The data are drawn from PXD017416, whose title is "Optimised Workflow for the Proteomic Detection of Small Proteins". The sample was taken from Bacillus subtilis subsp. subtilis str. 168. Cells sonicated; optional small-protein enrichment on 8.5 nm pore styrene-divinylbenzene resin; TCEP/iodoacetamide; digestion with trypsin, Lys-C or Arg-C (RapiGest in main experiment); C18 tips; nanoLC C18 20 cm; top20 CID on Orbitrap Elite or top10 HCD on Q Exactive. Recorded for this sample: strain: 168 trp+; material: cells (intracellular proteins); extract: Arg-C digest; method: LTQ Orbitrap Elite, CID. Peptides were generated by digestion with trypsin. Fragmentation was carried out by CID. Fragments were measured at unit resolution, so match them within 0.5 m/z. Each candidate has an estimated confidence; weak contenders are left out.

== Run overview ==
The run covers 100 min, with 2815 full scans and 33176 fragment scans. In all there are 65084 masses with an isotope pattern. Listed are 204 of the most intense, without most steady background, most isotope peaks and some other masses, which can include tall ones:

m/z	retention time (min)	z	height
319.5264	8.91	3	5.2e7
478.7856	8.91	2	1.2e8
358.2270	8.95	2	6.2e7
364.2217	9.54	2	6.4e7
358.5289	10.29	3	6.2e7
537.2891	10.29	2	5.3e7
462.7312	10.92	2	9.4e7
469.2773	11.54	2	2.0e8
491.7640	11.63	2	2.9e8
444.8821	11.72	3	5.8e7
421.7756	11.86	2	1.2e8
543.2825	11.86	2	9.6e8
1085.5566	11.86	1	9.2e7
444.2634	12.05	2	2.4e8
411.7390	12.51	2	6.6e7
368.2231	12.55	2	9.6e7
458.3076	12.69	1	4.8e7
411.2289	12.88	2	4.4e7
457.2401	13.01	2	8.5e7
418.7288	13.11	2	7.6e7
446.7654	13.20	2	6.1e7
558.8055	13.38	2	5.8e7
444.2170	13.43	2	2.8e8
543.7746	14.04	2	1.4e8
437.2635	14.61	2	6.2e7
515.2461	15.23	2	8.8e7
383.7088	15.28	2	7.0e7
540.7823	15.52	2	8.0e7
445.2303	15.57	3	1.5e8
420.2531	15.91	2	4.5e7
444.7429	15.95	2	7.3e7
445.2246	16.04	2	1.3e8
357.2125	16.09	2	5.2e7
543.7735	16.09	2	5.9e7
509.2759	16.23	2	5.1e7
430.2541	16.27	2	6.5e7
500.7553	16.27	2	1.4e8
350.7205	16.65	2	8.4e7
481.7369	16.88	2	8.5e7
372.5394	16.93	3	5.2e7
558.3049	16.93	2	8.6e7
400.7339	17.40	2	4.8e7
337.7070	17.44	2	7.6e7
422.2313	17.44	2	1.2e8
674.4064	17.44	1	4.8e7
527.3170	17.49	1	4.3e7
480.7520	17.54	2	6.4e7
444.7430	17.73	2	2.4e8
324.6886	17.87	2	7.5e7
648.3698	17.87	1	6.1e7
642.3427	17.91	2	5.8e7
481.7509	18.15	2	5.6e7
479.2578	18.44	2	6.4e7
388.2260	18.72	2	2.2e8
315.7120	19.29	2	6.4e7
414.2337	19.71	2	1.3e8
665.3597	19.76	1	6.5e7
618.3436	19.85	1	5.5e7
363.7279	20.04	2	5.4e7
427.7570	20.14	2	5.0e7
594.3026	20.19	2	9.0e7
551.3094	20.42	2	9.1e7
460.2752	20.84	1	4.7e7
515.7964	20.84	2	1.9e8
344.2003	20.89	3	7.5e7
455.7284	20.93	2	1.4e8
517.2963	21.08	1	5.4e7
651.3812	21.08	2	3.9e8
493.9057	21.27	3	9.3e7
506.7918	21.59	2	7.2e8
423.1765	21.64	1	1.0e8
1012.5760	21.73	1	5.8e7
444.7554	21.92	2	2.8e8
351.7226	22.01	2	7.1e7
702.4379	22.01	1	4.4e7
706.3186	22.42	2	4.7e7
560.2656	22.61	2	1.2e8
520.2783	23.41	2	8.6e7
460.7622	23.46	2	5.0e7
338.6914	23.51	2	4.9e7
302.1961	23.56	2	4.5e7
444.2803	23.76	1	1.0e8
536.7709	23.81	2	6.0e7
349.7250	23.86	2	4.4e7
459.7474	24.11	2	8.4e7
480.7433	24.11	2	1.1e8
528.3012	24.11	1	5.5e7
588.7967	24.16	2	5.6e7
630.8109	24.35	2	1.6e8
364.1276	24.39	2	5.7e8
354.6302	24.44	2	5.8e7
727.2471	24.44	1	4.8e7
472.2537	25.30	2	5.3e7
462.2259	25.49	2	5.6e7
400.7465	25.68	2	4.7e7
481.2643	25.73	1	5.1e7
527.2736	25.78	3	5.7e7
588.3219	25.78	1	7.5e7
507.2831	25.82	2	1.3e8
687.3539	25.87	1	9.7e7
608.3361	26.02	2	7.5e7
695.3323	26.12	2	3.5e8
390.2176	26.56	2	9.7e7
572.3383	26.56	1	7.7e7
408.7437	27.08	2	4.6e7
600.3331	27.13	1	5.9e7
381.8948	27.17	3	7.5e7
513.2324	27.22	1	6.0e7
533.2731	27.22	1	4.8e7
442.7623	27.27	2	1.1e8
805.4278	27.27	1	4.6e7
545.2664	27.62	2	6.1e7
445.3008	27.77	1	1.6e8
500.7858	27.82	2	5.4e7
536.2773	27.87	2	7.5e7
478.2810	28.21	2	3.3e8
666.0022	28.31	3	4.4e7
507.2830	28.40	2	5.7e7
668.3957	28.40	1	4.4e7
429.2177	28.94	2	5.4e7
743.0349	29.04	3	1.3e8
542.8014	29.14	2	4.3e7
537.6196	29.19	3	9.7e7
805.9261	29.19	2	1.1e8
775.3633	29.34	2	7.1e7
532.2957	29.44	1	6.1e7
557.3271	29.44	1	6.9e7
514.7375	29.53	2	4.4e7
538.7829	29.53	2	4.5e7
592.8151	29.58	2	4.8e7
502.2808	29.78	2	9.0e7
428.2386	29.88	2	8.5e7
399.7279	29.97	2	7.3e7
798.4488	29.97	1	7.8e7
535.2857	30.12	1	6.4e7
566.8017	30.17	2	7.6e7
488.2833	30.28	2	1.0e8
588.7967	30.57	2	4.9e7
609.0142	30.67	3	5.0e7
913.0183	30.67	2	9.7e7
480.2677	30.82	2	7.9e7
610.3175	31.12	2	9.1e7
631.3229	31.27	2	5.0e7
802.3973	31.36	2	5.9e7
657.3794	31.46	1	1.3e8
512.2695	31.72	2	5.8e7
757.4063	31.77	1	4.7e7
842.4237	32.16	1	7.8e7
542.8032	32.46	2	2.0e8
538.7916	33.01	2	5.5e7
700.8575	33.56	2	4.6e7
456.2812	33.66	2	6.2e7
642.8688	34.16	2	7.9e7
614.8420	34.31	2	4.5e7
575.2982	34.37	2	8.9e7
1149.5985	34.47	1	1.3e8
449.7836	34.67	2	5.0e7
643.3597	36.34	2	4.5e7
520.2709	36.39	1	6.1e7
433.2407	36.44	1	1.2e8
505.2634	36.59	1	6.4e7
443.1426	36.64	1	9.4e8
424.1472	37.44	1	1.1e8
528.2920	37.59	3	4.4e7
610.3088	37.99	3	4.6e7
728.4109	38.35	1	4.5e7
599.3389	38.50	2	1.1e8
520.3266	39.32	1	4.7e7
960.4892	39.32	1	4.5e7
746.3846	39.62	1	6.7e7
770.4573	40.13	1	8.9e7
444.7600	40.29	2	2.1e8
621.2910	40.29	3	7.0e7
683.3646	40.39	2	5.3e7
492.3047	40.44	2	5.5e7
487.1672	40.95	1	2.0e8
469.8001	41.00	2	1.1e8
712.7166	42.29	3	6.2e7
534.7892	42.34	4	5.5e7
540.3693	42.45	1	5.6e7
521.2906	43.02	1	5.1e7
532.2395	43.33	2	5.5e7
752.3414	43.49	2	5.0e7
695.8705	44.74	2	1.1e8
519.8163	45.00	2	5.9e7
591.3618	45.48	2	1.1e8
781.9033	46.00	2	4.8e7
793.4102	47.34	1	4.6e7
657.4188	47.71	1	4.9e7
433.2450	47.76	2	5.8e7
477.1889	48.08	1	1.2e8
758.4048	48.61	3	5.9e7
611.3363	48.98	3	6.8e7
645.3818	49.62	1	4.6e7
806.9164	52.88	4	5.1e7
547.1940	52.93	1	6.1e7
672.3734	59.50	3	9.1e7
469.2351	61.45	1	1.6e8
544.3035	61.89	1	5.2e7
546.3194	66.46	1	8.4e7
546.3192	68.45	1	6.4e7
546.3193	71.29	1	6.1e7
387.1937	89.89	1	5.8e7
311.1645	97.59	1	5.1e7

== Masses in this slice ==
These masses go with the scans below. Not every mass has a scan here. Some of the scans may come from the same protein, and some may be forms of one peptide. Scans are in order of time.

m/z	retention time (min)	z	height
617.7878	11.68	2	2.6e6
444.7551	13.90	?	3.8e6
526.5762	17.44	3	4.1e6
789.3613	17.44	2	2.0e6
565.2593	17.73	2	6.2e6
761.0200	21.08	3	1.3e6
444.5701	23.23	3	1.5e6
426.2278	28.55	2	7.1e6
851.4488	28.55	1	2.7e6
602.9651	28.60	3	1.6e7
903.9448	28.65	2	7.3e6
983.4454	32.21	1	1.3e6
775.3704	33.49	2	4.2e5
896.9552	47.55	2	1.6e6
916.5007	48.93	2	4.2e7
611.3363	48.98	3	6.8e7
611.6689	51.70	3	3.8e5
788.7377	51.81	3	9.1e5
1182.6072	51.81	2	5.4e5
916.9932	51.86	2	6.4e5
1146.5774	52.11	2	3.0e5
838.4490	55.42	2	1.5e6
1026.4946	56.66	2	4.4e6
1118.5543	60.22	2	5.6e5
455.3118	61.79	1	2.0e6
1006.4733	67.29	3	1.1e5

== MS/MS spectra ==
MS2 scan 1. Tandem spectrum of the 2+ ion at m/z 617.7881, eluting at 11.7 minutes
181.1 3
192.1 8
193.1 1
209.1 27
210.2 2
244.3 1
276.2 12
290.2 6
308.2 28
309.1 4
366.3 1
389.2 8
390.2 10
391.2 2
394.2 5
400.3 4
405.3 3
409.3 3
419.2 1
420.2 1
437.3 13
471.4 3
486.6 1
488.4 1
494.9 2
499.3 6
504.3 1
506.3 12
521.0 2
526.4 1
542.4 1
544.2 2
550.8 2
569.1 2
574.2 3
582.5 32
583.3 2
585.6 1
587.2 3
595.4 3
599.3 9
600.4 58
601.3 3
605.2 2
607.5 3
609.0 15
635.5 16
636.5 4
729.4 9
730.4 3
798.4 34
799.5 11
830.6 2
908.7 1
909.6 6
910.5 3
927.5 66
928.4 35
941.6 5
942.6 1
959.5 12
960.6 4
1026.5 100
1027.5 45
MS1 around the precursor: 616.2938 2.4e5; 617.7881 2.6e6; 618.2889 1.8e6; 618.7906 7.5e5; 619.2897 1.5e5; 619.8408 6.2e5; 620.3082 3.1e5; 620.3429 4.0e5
First choice: AHVEYETETR [confident]
Source protein: Elongation factor Tu (tuf, P33166)
Fragment matches:
- a2, 181.1
- b2, 209.1
- y2, 276.2
- b3-H2O, 290.2
- b3, 308.2
- y3, 405.3
- a4, 409.3
- b4, 437.3
- y4, 506.3
- y9++, 582.5
- b5, 600.4
- b5 isotope, 601.3
- precursor-H2O++, 609.0
- y5, 635.5
- y5 isotope, 636.5
- b6, 729.4
- b6 isotope, 730.4
- y6, 798.4
- y6 isotope, 799.5
- y7-H2O, 909.6
- y7, 927.5
- y7 isotope, 928.4
- b8-H2O, 941.6
- b8-H2O isotope, 942.6
- b8, 959.5
- b8 isotope, 960.6
- y8, 1026.5
- y8 isotope, 1027.5

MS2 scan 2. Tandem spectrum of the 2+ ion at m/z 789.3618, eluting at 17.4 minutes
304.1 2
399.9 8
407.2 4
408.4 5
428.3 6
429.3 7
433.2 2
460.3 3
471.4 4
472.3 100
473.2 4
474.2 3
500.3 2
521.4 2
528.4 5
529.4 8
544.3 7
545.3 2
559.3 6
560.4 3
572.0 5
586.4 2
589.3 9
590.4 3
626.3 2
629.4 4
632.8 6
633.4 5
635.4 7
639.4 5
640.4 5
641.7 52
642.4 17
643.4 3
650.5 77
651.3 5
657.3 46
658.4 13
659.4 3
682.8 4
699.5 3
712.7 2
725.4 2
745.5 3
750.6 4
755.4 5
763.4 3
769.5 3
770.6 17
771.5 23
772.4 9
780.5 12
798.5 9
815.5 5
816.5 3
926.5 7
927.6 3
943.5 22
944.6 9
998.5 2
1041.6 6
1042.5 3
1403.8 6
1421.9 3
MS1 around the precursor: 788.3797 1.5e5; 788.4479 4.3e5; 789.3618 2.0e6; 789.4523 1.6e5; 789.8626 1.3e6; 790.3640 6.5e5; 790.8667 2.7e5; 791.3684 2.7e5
First choice: YDQIDGAPEERER [confident]
Source protein: Elongation factor Tu (tuf, P33166)
Fragment matches:
- y2, 304.1
- b3, 407.2
- y6++, 408.4
- y3, 460.3
- y8++, 472.3
- y10++, 586.4
- y4, 589.3
- y4 isotope, 590.4
- b5, 635.4
- y11-H2O++, 641.7
- y11++, 650.5
- b7-H2O, 745.5
- b7, 763.4
- precursor-H2O++, 780.5
- y6-NH3, 798.5
- y6, 815.5
- y6 isotope, 816.5
- y8-NH3, 926.5
- y8-NH3 isotope, 927.6
- y8, 943.5
- y8 isotope, 944.6
- y9-NH3, 1041.6
- y9-NH3 isotope, 1042.5
- b12, 1403.8

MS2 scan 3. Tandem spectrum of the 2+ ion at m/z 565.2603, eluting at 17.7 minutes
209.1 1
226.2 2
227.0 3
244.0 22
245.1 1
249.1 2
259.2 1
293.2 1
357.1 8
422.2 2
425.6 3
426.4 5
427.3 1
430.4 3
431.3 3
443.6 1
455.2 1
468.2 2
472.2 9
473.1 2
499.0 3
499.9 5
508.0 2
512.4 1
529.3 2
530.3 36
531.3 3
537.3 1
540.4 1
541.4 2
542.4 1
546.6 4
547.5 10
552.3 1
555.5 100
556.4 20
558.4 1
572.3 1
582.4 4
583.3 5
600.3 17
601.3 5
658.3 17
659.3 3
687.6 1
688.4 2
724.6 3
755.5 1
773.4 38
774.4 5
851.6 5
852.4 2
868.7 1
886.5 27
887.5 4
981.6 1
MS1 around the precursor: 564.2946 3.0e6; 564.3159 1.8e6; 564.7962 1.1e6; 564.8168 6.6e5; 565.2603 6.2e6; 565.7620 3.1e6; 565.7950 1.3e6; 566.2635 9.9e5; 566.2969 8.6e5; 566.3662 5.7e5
First choice: DQIDGAPEER [confident]
Source protein: Elongation factor Tu (tuf, P33166)
Fragment matches:
- b2-NH3, 227.0
- b2, 244.0
- b3, 357.1
- b4, 472.2
- b4 isotope, 473.1
- y4, 530.3
- y4 isotope, 531.3
- b6, 600.3
- y6, 658.3
- y6 isotope, 659.3
- y7, 773.4
- y7 isotope, 774.4
- y8, 886.5
- y8 isotope, 887.5

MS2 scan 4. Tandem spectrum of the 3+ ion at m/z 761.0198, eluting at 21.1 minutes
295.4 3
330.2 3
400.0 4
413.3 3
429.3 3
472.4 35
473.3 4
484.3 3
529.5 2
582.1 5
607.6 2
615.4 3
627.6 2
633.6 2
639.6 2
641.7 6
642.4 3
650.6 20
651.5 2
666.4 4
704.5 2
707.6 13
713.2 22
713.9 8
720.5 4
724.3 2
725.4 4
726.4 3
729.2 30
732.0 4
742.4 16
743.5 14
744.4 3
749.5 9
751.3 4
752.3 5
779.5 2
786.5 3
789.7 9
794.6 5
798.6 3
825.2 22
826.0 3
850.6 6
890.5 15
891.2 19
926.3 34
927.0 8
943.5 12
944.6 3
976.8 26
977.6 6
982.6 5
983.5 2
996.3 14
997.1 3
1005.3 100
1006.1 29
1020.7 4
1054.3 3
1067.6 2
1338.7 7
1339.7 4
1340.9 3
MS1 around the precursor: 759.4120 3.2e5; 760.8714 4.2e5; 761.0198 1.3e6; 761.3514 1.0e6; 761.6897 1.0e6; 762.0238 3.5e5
Against scan 2, the neutral mass is about 703.33 Da heavier. Shared peaks include scan 2's y8 and y11++. Shifted by that mass: scan 2's b5 to 1338.7 (b13 here).
First choice: SGKGTAMAYDQIDGAPEERER [confident]
Source protein: Elongation factor Tu (tuf, P33166)
Fragment matches:
- b4, 330.2
- b5-H2O, 413.3
- y12+++ or y8++, 472.4
- b6-H2O, 484.3
- b7-H2O, 615.4
- y11++, 650.6
- b8, 704.5
- y19+++, 713.2
- y13++, 789.7
- y14++, 825.2
- y15++, 890.5
- y16++, 926.3
- y8, 943.5
- y8 isotope, 944.6
- y17++, 976.8
- b10, 982.6
- b10 isotope, 983.5
- y18-H2O++ or y18-NH3++, 996.3
- y18++, 1005.3
- b13, 1338.7
- b13 isotope, 1339.7

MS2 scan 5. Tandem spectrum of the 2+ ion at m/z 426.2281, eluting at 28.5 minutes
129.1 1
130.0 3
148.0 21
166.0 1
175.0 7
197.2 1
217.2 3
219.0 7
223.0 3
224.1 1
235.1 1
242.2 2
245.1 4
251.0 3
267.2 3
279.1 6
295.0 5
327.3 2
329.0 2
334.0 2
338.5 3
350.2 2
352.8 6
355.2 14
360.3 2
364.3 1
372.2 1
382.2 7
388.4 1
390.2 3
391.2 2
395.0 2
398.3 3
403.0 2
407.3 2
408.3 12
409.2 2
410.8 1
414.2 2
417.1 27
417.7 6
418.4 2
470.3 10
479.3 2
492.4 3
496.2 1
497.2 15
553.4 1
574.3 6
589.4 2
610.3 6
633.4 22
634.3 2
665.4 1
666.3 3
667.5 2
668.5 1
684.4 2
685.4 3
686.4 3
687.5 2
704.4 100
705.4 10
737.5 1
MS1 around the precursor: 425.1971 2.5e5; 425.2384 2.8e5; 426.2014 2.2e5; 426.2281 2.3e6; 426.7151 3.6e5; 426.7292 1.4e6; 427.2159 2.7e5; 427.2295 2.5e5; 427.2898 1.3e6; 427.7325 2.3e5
First choice: KLLDYAE [confident]
Source protein: Elongation factor Tu (tuf, P33166)
Fragment matches:
- y1-H2O, 130.0
- y1, 148.0
- y2, 219.0
- b3, 355.2
- y3, 382.2
- precursor-H2O++, 417.1
- b4, 470.3
- y4, 497.2
- y5, 610.3
- b5, 633.4
- b5 isotope, 634.3
- b6-H2O, 686.4
- b6-H2O isotope, 687.5
- b6, 704.4

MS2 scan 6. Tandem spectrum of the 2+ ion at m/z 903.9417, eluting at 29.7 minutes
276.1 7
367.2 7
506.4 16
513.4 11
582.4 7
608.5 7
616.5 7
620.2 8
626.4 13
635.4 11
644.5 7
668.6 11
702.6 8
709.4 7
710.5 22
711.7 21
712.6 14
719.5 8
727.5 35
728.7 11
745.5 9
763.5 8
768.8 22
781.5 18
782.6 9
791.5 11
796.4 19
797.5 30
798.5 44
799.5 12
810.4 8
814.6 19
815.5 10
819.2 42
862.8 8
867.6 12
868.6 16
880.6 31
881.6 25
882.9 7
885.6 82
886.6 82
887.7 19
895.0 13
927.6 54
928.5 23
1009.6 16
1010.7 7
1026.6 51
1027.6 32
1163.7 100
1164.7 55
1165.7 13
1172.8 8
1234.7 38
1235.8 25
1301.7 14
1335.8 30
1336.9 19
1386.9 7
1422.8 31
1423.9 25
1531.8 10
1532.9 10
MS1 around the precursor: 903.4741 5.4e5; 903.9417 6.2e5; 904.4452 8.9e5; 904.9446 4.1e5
Relative to scan 1, this peptide measures about 572.31 Da heavier. Shared peaks include scan 1's y2, y4, y5, y6, y7, y8 and y9++. Shifted by that mass: scan 1's b2 to 781.5 (b8 here), b3 to 880.6 (b9 here), b4 to 1009.6 (b10 here), b5 to 1172.8 (b11 here), b6 to 1301.7 (b12 here).
First choice: GITISTAHVEYETETR [confident]
Source protein: Elongation factor Tu (tuf, P33166)
Fragment matches:
- y2, 276.1
- b4-H2O, 367.2
- y4, 506.4
- y9++, 582.4
- a7, 616.5
- b7-H2O, 626.4
- y5, 635.4
- b7, 644.5
- y11++, 668.6
- b8-H2O, 763.5
- y13++, 768.8
- b8, 781.5
- b8 isotope, 782.6
- y6, 798.5
- y6 isotope, 799.5
- y14++, 819.2
- b9, 880.6
- precursor-H2O++, 895.0
- y7, 927.6
- y7 isotope, 928.5
- b10, 1009.6
- b10 isotope, 1010.7
- y8, 1026.6
- y8 isotope, 1027.6
- y9, 1163.7
- y9 isotope, 1164.7
- b11, 1172.8
- y10, 1234.7
- y10 isotope, 1235.8
- b12, 1301.7
- y11, 1335.8
- y11 isotope, 1336.9
- y12, 1422.8
- y12 isotope, 1423.9
- b14, 1531.8
- b14 isotope, 1532.9

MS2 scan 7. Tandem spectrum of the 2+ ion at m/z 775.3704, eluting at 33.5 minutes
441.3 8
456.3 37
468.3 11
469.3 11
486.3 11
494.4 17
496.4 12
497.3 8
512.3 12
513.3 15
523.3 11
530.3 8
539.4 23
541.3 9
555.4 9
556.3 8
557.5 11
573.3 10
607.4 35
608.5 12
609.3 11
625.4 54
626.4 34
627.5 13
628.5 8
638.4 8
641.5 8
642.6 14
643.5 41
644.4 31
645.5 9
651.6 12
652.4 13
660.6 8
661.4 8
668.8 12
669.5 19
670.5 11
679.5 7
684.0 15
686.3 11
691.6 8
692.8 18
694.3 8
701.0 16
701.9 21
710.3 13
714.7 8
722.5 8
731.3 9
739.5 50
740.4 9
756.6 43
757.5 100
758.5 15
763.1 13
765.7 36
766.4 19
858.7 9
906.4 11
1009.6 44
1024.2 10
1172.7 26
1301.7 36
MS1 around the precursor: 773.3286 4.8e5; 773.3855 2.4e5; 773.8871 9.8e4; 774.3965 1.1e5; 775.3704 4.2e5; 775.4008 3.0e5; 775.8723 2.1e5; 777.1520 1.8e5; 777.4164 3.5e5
Against scan 6, the neutral mass is about 257.14 Da lighter. Shared peaks include scan 6's b10, b11 and b12. Moved by the same mass: scan 6's y6 to 541.3 (y4 here), y9 to 906.4 (y7 here).
First choice: GITISTAHVEYETE [confident]
Source protein: Elongation factor Tu (tuf, P33166)
Fragment matches:
- y4-H2O, 523.3
- y4, 541.3
- b6-H2O, 555.4
- b6, 573.3
- precursor-H2O++, 766.4
- y7, 906.4
- b10, 1009.6
- b11, 1172.7
- b12, 1301.7

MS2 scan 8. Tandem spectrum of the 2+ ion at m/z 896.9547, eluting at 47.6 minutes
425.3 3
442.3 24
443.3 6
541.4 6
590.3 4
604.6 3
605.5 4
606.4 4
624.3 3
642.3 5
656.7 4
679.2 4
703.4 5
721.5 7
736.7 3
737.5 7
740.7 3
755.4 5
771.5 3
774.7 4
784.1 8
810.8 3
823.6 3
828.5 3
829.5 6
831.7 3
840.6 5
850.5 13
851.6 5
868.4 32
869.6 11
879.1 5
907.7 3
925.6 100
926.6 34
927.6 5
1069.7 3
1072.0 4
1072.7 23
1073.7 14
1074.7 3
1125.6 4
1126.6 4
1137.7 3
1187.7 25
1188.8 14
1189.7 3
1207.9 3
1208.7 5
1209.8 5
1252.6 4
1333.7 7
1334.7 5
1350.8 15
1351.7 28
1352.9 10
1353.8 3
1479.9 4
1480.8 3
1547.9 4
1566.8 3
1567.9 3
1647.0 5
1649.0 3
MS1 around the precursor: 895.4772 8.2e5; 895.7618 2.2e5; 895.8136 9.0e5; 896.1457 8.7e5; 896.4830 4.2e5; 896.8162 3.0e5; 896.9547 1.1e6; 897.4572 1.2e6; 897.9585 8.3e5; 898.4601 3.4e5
First choice: LLSEYDFPGDDVPVVK [confident]
Source protein: Elongation factor Tu (tuf, P33166)
Fragment matches:
- y4, 442.3
- b4, 443.3
- y5, 541.4
- b5, 606.4
- b6-H2O, 703.4
- b6, 721.5
- y7, 771.5
- y14++, 784.1
- y8, 828.5
- b7-H2O, 850.5
- b7-H2O isotope, 851.6
- b7, 868.4
- b7 isotope, 869.6
- y9, 925.6
- y9 isotope, 926.6
- y10, 1072.7
- y10 isotope, 1073.7
- b10, 1137.7
- y11, 1187.7
- y11 isotope, 1188.8
- b11, 1252.6
- y12, 1350.8
- b12, 1351.7
- b12 isotope, 1352.9
- y13, 1479.9
- y13 isotope, 1480.8
- b14, 1547.9
- y14, 1566.8
- y14 isotope, 1567.9
- b15, 1647.0

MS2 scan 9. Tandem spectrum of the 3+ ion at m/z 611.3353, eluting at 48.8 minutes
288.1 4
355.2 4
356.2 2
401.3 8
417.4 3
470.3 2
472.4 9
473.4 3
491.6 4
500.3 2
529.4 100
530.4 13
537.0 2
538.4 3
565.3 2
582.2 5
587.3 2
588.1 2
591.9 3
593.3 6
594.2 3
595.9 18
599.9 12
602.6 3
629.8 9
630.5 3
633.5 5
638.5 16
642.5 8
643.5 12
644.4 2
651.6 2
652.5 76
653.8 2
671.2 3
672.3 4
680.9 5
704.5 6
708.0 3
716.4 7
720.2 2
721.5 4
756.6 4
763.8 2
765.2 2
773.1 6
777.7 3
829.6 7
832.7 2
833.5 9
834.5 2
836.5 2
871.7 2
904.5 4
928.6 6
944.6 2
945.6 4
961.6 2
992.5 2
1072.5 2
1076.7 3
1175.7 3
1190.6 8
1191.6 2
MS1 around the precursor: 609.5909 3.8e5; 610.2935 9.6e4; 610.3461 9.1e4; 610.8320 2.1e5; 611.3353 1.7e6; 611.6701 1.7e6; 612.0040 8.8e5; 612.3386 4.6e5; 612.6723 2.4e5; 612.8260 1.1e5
First choice: KLLDYAEAGDNIGALLR [confident]
Source protein: Elongation factor Tu (tuf, P33166)
Fragment matches:
- y3, 401.3
- b7++, 417.4
- y4, 472.4
- y4 isotope, 473.4
- y10++, 500.3
- y5, 529.4
- y5 isotope, 530.4
- b11++, 595.9
- b5, 633.5
- y6, 642.5
- b12-H2O++, 643.5
- b12++, 652.5
- b13++, 680.9
- b6, 704.5
- b14++, 716.4
- y7, 756.6
- b15++, 773.1
- b16++, 829.6
- b7, 833.5
- b7 isotope, 834.5
- y8, 871.7
- b8, 904.5
- y9, 928.6
- b9-NH3, 944.6
- b9, 961.6
- b10, 1076.7
- b11, 1190.6
- b11 isotope, 1191.6

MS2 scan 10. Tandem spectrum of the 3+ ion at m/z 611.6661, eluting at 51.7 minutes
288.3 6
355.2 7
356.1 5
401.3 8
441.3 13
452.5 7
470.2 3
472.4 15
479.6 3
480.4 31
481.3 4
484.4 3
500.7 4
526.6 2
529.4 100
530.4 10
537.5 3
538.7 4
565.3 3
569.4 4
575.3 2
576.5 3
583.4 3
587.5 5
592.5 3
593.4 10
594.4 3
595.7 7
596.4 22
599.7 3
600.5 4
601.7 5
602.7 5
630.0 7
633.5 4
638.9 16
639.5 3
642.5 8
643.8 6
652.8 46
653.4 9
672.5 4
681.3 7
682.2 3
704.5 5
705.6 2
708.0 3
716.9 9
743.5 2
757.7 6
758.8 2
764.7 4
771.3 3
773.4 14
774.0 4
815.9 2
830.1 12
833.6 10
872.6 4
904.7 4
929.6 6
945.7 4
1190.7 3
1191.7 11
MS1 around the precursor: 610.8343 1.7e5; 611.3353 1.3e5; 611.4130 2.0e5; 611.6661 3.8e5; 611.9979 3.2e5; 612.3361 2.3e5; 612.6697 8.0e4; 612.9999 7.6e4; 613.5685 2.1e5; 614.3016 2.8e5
Compared with scan 9, this peptide measures about 0.99 Da heavier. Shared peaks include that scan's b8, b12++, b14++, b15++, y3, y4, y5 and y6.
First choice: KLLDYAEAGDN(+0.98)IGALLR [confident]
Source protein: Elongation factor Tu (tuf, P33166)
Fragment matches:
- y2, 288.3
- y3, 401.3
- y4, 472.4
- y5, 529.4
- y5 isotope, 530.4
- y11++, 565.3
- b11++, 596.4
- b5, 633.5
- y6, 642.5
- b12++, 652.8
- b6, 704.5
- b6 isotope, 705.6
- b14++, 716.9
- b15++, 773.4
- b16++, 830.1
- b7, 833.6
- y8, 872.6
- b8, 904.7
- y9, 929.6
- b11, 1191.7

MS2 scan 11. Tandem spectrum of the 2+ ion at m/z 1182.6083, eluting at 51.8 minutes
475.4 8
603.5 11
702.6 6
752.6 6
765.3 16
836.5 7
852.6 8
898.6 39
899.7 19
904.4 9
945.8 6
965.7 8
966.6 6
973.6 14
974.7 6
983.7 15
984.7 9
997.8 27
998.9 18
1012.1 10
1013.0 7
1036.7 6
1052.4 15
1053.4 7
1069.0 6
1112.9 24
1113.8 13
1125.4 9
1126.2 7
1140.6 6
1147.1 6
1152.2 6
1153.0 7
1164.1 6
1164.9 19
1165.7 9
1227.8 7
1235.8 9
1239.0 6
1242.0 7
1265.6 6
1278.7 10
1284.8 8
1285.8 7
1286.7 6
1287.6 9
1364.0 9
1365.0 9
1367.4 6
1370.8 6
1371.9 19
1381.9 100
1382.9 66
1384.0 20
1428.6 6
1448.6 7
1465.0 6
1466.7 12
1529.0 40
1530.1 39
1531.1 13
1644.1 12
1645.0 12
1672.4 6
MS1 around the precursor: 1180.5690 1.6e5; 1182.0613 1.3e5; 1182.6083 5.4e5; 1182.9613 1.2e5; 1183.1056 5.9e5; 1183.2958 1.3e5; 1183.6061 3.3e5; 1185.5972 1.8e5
First choice: DLLSEYDFPGDDVPVVKGSALK [confident]
Source protein: Elongation factor Tu (tuf, P33166)
Fragment matches:
- y5, 475.4
- y6, 603.5
- y7, 702.6
- y15++, 765.3
- b7, 836.5
- y9, 898.6
- y9 isotope, 899.7
- y17++, 904.4
- b8, 983.7
- b8 isotope, 984.7
- y10, 997.8
- y10 isotope, 998.9
- y19++, 1012.1
- y11, 1112.9
- y11 isotope, 1113.8
- y21++, 1125.4
- y12, 1227.8
- y13, 1284.8
- y13 isotope, 1285.8
- y14-H2O, 1364.0
- y14-H2O isotope, 1365.0
- y14, 1381.9
- y14 isotope, 1382.9
- b13-H2O, 1448.6
- b13, 1466.7
- y15, 1529.0
- y15 isotope, 1530.1
- y16, 1644.1
- y16 isotope, 1645.0

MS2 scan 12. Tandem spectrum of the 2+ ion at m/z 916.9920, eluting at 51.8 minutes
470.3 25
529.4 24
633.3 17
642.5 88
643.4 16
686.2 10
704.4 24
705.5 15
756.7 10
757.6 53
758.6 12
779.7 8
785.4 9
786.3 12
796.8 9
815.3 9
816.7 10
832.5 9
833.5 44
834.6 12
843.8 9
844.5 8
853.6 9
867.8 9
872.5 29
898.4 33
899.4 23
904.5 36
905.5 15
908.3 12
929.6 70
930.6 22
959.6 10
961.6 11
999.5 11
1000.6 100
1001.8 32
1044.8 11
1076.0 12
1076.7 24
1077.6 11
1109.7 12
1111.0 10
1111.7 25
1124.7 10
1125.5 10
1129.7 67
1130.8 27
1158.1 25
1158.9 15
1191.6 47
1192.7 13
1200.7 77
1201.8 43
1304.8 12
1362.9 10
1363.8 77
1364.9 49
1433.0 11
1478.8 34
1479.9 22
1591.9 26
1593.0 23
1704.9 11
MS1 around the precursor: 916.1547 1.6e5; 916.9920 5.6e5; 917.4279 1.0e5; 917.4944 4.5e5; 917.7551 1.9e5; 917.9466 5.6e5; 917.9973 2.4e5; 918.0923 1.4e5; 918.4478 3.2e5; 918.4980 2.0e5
The same neutral mass as scan 10, at another charge and at about the same time. Shared peaks include scan 10's b6, b7, b8, b11, y5, y6, y8 and y9.
First choice: KLLDYAEAGDN(+0.98)IGALLR [confident]
Source protein: Elongation factor Tu (tuf, P33166)
Fragment matches:
- b4, 470.3
- y5, 529.4
- b5, 633.3
- y6, 642.5
- y6 isotope, 643.4
- b6, 704.4
- y7, 757.6
- y7 isotope, 758.6
- b7, 833.5
- b7 isotope, 834.6
- y8, 872.5
- b8, 904.5
- b8 isotope, 905.5
- precursor-H2O++, 908.3
- y9, 929.6
- y9 isotope, 930.6
- b9, 961.6
- y10, 1000.6
- y10 isotope, 1001.8
- b10, 1076.7
- b10 isotope, 1077.6
- y11, 1129.7
- y11 isotope, 1130.8
- b11, 1191.6
- b11 isotope, 1192.7
- y12, 1200.7
- y12 isotope, 1201.8
- b12, 1304.8
- y13, 1363.8
- y13 isotope, 1364.9
- y14, 1478.8
- y14 isotope, 1479.9
- y15, 1591.9
- y15 isotope, 1593.0
- y16, 1704.9

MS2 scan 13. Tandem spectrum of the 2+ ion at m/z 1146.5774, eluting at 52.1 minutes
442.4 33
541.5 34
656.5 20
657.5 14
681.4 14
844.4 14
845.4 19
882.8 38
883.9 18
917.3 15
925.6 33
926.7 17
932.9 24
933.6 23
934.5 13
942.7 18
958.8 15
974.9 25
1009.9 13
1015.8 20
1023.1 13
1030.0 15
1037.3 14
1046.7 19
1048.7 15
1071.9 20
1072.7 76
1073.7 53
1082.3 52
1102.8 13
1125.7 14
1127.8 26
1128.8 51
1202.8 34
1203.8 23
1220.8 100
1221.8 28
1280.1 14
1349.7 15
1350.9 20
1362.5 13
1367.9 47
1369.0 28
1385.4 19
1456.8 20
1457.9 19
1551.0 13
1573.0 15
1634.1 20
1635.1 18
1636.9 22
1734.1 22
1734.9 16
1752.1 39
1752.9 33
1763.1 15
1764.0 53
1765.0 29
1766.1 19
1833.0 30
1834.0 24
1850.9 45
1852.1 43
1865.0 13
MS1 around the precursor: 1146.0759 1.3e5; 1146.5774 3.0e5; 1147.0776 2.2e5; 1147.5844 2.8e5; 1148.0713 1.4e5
Relative to scan 8, the neutral mass is about 499.25 Da heavier. The peaks in common include that scan's y4, y5, y9, y10 and y12. Moved by the same mass: scan 8's b4 to 942.7 (b8 here), b6 to 1220.8 (b10 here), b7 to 1367.9 (b11 here), b10 to 1636.9 (b14 here), b11 to 1752.1 (b15 here).
First choice: EVRDLLSEYDFPGDDVPVVK [fairly confident]
Source protein: Elongation factor Tu (tuf, P33166)
Fragment matches:
- y4, 442.4
- y5, 541.5
- y6, 656.5
- y9, 925.6
- y9 isotope, 926.7
- b8, 942.7
- y10, 1072.7
- y10 isotope, 1073.7
- y19++, 1082.3
- b10-H2O, 1202.8
- b10-H2O isotope, 1203.8
- b10, 1220.8
- b10 isotope, 1221.8
- b11-H2O, 1349.7
- y12, 1350.9
- b11, 1367.9
- b11 isotope, 1369.0
- b14, 1636.9
- b15, 1752.1
- b15 isotope, 1752.9
- b16-H2O, 1833.0
- b16-H2O isotope, 1834.0
- b16, 1850.9
- b16 isotope, 1852.1

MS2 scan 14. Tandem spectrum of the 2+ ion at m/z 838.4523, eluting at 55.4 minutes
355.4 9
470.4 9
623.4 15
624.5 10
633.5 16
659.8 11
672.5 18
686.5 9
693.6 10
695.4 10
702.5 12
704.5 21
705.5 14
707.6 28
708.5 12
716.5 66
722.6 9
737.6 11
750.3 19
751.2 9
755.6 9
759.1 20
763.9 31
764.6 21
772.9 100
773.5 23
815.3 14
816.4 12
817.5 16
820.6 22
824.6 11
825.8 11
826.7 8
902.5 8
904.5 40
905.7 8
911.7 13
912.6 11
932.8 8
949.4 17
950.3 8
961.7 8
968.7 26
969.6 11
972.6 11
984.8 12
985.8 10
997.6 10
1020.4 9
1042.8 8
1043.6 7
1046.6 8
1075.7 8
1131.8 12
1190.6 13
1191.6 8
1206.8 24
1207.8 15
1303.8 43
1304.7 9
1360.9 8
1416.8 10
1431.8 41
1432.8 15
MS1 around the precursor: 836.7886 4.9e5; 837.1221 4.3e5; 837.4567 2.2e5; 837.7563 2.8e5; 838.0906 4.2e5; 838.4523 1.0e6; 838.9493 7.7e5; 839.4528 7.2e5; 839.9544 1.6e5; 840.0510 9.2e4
Against scan 9, this peptide measures about 156.09 Da lighter. Recurring here: scan 9's b5, b6, b8, b9, b11, b14++ and b15++.
First choice: KLLDYAEAGDNIGALL [confident]
Source protein: Elongation factor Tu (tuf, P33166)
Fragment matches:
- b3, 355.4
- b4, 470.4
- b5, 633.5
- b6-H2O, 686.5
- b6, 704.5
- b14++, 716.5
- b15++, 772.9
- b8, 904.5
- b8 isotope, 905.7
- b9, 961.7
- y10, 972.6
- b11, 1190.6
- b11 isotope, 1191.6
- y12, 1206.8
- y12 isotope, 1207.8
- b12, 1303.8
- b13, 1360.9
- y14-H2O, 1416.8
- b14, 1431.8
- b14 isotope, 1432.8

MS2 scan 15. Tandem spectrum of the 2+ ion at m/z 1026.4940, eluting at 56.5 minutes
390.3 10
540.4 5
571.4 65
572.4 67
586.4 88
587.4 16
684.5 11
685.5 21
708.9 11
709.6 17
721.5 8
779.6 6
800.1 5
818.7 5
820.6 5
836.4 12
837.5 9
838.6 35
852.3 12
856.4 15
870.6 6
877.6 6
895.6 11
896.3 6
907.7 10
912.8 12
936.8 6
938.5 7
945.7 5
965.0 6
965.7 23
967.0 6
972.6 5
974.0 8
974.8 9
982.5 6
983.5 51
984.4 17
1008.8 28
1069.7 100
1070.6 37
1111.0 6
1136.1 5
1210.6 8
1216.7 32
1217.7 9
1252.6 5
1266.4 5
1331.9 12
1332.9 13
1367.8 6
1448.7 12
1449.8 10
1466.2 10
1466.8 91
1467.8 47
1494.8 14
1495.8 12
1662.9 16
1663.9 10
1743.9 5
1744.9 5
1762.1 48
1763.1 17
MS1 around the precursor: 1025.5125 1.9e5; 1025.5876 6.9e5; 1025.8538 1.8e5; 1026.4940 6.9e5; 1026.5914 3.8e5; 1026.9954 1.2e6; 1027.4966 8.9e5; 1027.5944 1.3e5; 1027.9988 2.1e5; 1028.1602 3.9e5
Compared with scan 11, this peptide measures about 312.23 Da lighter. The peaks in common include scan 11's b7, b8 and b13. Moved by the same mass: that scan's y7 to 390.3 (y4 here), y9 to 586.4 (y6 here), y10 to 685.5 (y7 here), y13 to 972.6 (y10 here), y14 to 1069.7 (y11 here).
First choice: DLLSEYDFPGDDVPVVKGS [confident]
Source protein: Elongation factor Tu (tuf, P33166)
Fragment matches:
- y4, 390.3
- b5-H2O, 540.4
- y6, 586.4
- y6 isotope, 587.4
- y7, 685.5
- b6, 721.5
- b7, 836.4
- y17++, 912.8
- b17++, 945.7
- y10, 972.6
- b18++, 974.0
- b8, 983.5
- b8 isotope, 984.4
- y11, 1069.7
- y11 isotope, 1070.6
- y12, 1216.7
- y12 isotope, 1217.7
- b11, 1252.6
- y13, 1331.9
- b12, 1367.8
- b13-H2O, 1448.7
- b13-H2O isotope, 1449.8
- b13, 1466.8
- b13 isotope, 1467.8
- y14, 1494.8
- y14 isotope, 1495.8
- b15, 1662.9
- b15 isotope, 1663.9
- b16-H2O, 1743.9
- b16, 1762.1
- b16 isotope, 1763.1

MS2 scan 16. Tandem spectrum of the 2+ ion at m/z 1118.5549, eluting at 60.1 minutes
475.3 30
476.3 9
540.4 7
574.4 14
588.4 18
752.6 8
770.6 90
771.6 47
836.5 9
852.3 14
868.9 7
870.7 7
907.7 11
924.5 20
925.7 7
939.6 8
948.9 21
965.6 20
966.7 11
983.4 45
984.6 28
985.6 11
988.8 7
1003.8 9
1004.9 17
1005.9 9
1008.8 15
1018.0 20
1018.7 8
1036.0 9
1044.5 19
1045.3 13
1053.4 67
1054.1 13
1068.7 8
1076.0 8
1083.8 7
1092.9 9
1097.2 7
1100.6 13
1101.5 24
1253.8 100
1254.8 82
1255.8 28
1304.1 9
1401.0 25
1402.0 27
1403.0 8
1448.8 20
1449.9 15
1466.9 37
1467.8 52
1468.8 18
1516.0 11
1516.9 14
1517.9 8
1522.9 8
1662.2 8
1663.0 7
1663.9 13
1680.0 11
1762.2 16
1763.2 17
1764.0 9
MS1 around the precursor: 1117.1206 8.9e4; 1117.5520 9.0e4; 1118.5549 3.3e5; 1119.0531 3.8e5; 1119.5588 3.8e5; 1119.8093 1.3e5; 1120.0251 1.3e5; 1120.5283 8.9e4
Relative to scan 11, this peptide measures about 128.11 Da lighter. Recurring here: scan 11's b7, b8 and b13. Shifted by that mass: scan 11's y6 to 475.3 (y5 here), y7 to 574.4 (y6 here), y9 to 770.6 (y8 here), y14 to 1253.8 (y13 here), y15 to 1401.0 (y14 here).
First choice: DLLSEYDFPGDDVPVVKGSAL [confident]
Source protein: Elongation factor Tu (tuf, P33166)
Fragment matches:
- y5, 475.3
- y5 isotope, 476.3
- b5-H2O, 540.4
- y6, 574.4
- y8-H2O, 752.6
- y8, 770.6
- y8 isotope, 771.6
- b7, 836.5
- b8-H2O, 965.6
- b8-H2O isotope, 966.7
- b8, 983.4
- y19++, 1004.9
- b20++, 1053.4
- y13, 1253.8
- y13 isotope, 1254.8
- y14, 1401.0
- y14 isotope, 1402.0
- b13-H2O, 1448.8
- b13-H2O isotope, 1449.9
- b13, 1466.9
- y15, 1516.0

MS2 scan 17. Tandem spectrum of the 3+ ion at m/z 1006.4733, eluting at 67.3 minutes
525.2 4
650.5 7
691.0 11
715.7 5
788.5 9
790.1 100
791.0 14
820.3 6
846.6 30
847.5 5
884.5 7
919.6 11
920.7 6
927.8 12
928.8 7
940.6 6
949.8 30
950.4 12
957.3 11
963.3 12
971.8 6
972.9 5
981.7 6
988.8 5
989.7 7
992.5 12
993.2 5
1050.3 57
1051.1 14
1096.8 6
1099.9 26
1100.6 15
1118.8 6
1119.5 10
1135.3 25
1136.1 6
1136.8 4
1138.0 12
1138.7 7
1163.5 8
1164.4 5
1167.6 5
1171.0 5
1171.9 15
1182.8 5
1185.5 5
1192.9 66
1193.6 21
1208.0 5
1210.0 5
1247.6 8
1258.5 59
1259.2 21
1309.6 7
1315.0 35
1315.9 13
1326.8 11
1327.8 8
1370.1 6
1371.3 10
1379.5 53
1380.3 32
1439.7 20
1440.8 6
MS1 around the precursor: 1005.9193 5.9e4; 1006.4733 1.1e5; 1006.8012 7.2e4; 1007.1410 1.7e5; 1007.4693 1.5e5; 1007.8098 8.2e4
First choice: IFELMDAVDEYIPTPERDTEKPFMM [confident]
Source protein: Elongation factor Tu (tuf, P33166)
Fragment matches:
- y4, 525.2
- y11++, 691.0
- y13++, 790.1
- b7, 820.3
- y14++, 846.6
- y16++, 992.5
- y17++, 1050.3
- y18++, 1099.9
- b19++, 1118.8
- y19++, 1135.3
- b10, 1163.5
- b10 isotope, 1164.4
- y20++, 1192.9
- b21++, 1247.6
- y21++, 1258.5
- y22++, 1315.0
- b11, 1326.8
- b11 isotope, 1327.8
- y23++, 1379.5
- b12, 1439.7
- b12 isotope, 1440.8

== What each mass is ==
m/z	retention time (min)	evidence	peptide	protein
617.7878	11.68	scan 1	AHVEYETETR	tuf
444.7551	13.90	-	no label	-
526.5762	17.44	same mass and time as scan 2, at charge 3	YDQIDGAPEERER	tuf
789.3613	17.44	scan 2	YDQIDGAPEERER	tuf
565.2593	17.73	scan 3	DQIDGAPEER	tuf
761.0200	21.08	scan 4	SGKGTAMAYDQIDGAPEERER	tuf
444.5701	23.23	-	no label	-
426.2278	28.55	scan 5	KLLDYAE	tuf
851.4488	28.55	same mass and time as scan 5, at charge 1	KLLDYAE	tuf
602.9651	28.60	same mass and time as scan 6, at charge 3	GITISTAHVEYETETR	tuf
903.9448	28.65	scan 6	GITISTAHVEYETETR	tuf
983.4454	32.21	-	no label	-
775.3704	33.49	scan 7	GITISTAHVEYETE	tuf
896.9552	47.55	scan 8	LLSEYDFPGDDVPVVK	tuf
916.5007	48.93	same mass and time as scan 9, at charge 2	KLLDYAEAGDNIGALLR	tuf
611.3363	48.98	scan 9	KLLDYAEAGDNIGALLR	tuf
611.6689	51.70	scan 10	KLLDYAEAGDN(+0.98)IGALLR	tuf
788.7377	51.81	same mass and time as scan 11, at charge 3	DLLSEYDFPGDDVPVVKGSALK	tuf
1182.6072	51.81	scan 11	DLLSEYDFPGDDVPVVKGSALK	tuf
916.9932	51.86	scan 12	KLLDYAEAGDN(+0.98)IGALLR	tuf
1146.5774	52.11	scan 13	EVRDLLSEYDFPGDDVPVVK	tuf
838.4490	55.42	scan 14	KLLDYAEAGDNIGALL	tuf
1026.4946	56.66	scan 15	DLLSEYDFPGDDVPVVKGS	tuf
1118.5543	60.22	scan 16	DLLSEYDFPGDDVPVVKGSAL	tuf
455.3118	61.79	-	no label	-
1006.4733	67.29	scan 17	IFELMDAVDEYIPTPERDTEKPFMM	tuf

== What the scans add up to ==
- Scans 1, 2, 3, 4, 5, 6, 7, 8, 9, 10, 11, 12, 13, 14, 15, 16 and 17: 15 peptides of Elongation factor Tu (tuf, P33166). These scans cover residues 40-76, 154-178, 190-214 and 266-282 of its 396 residues.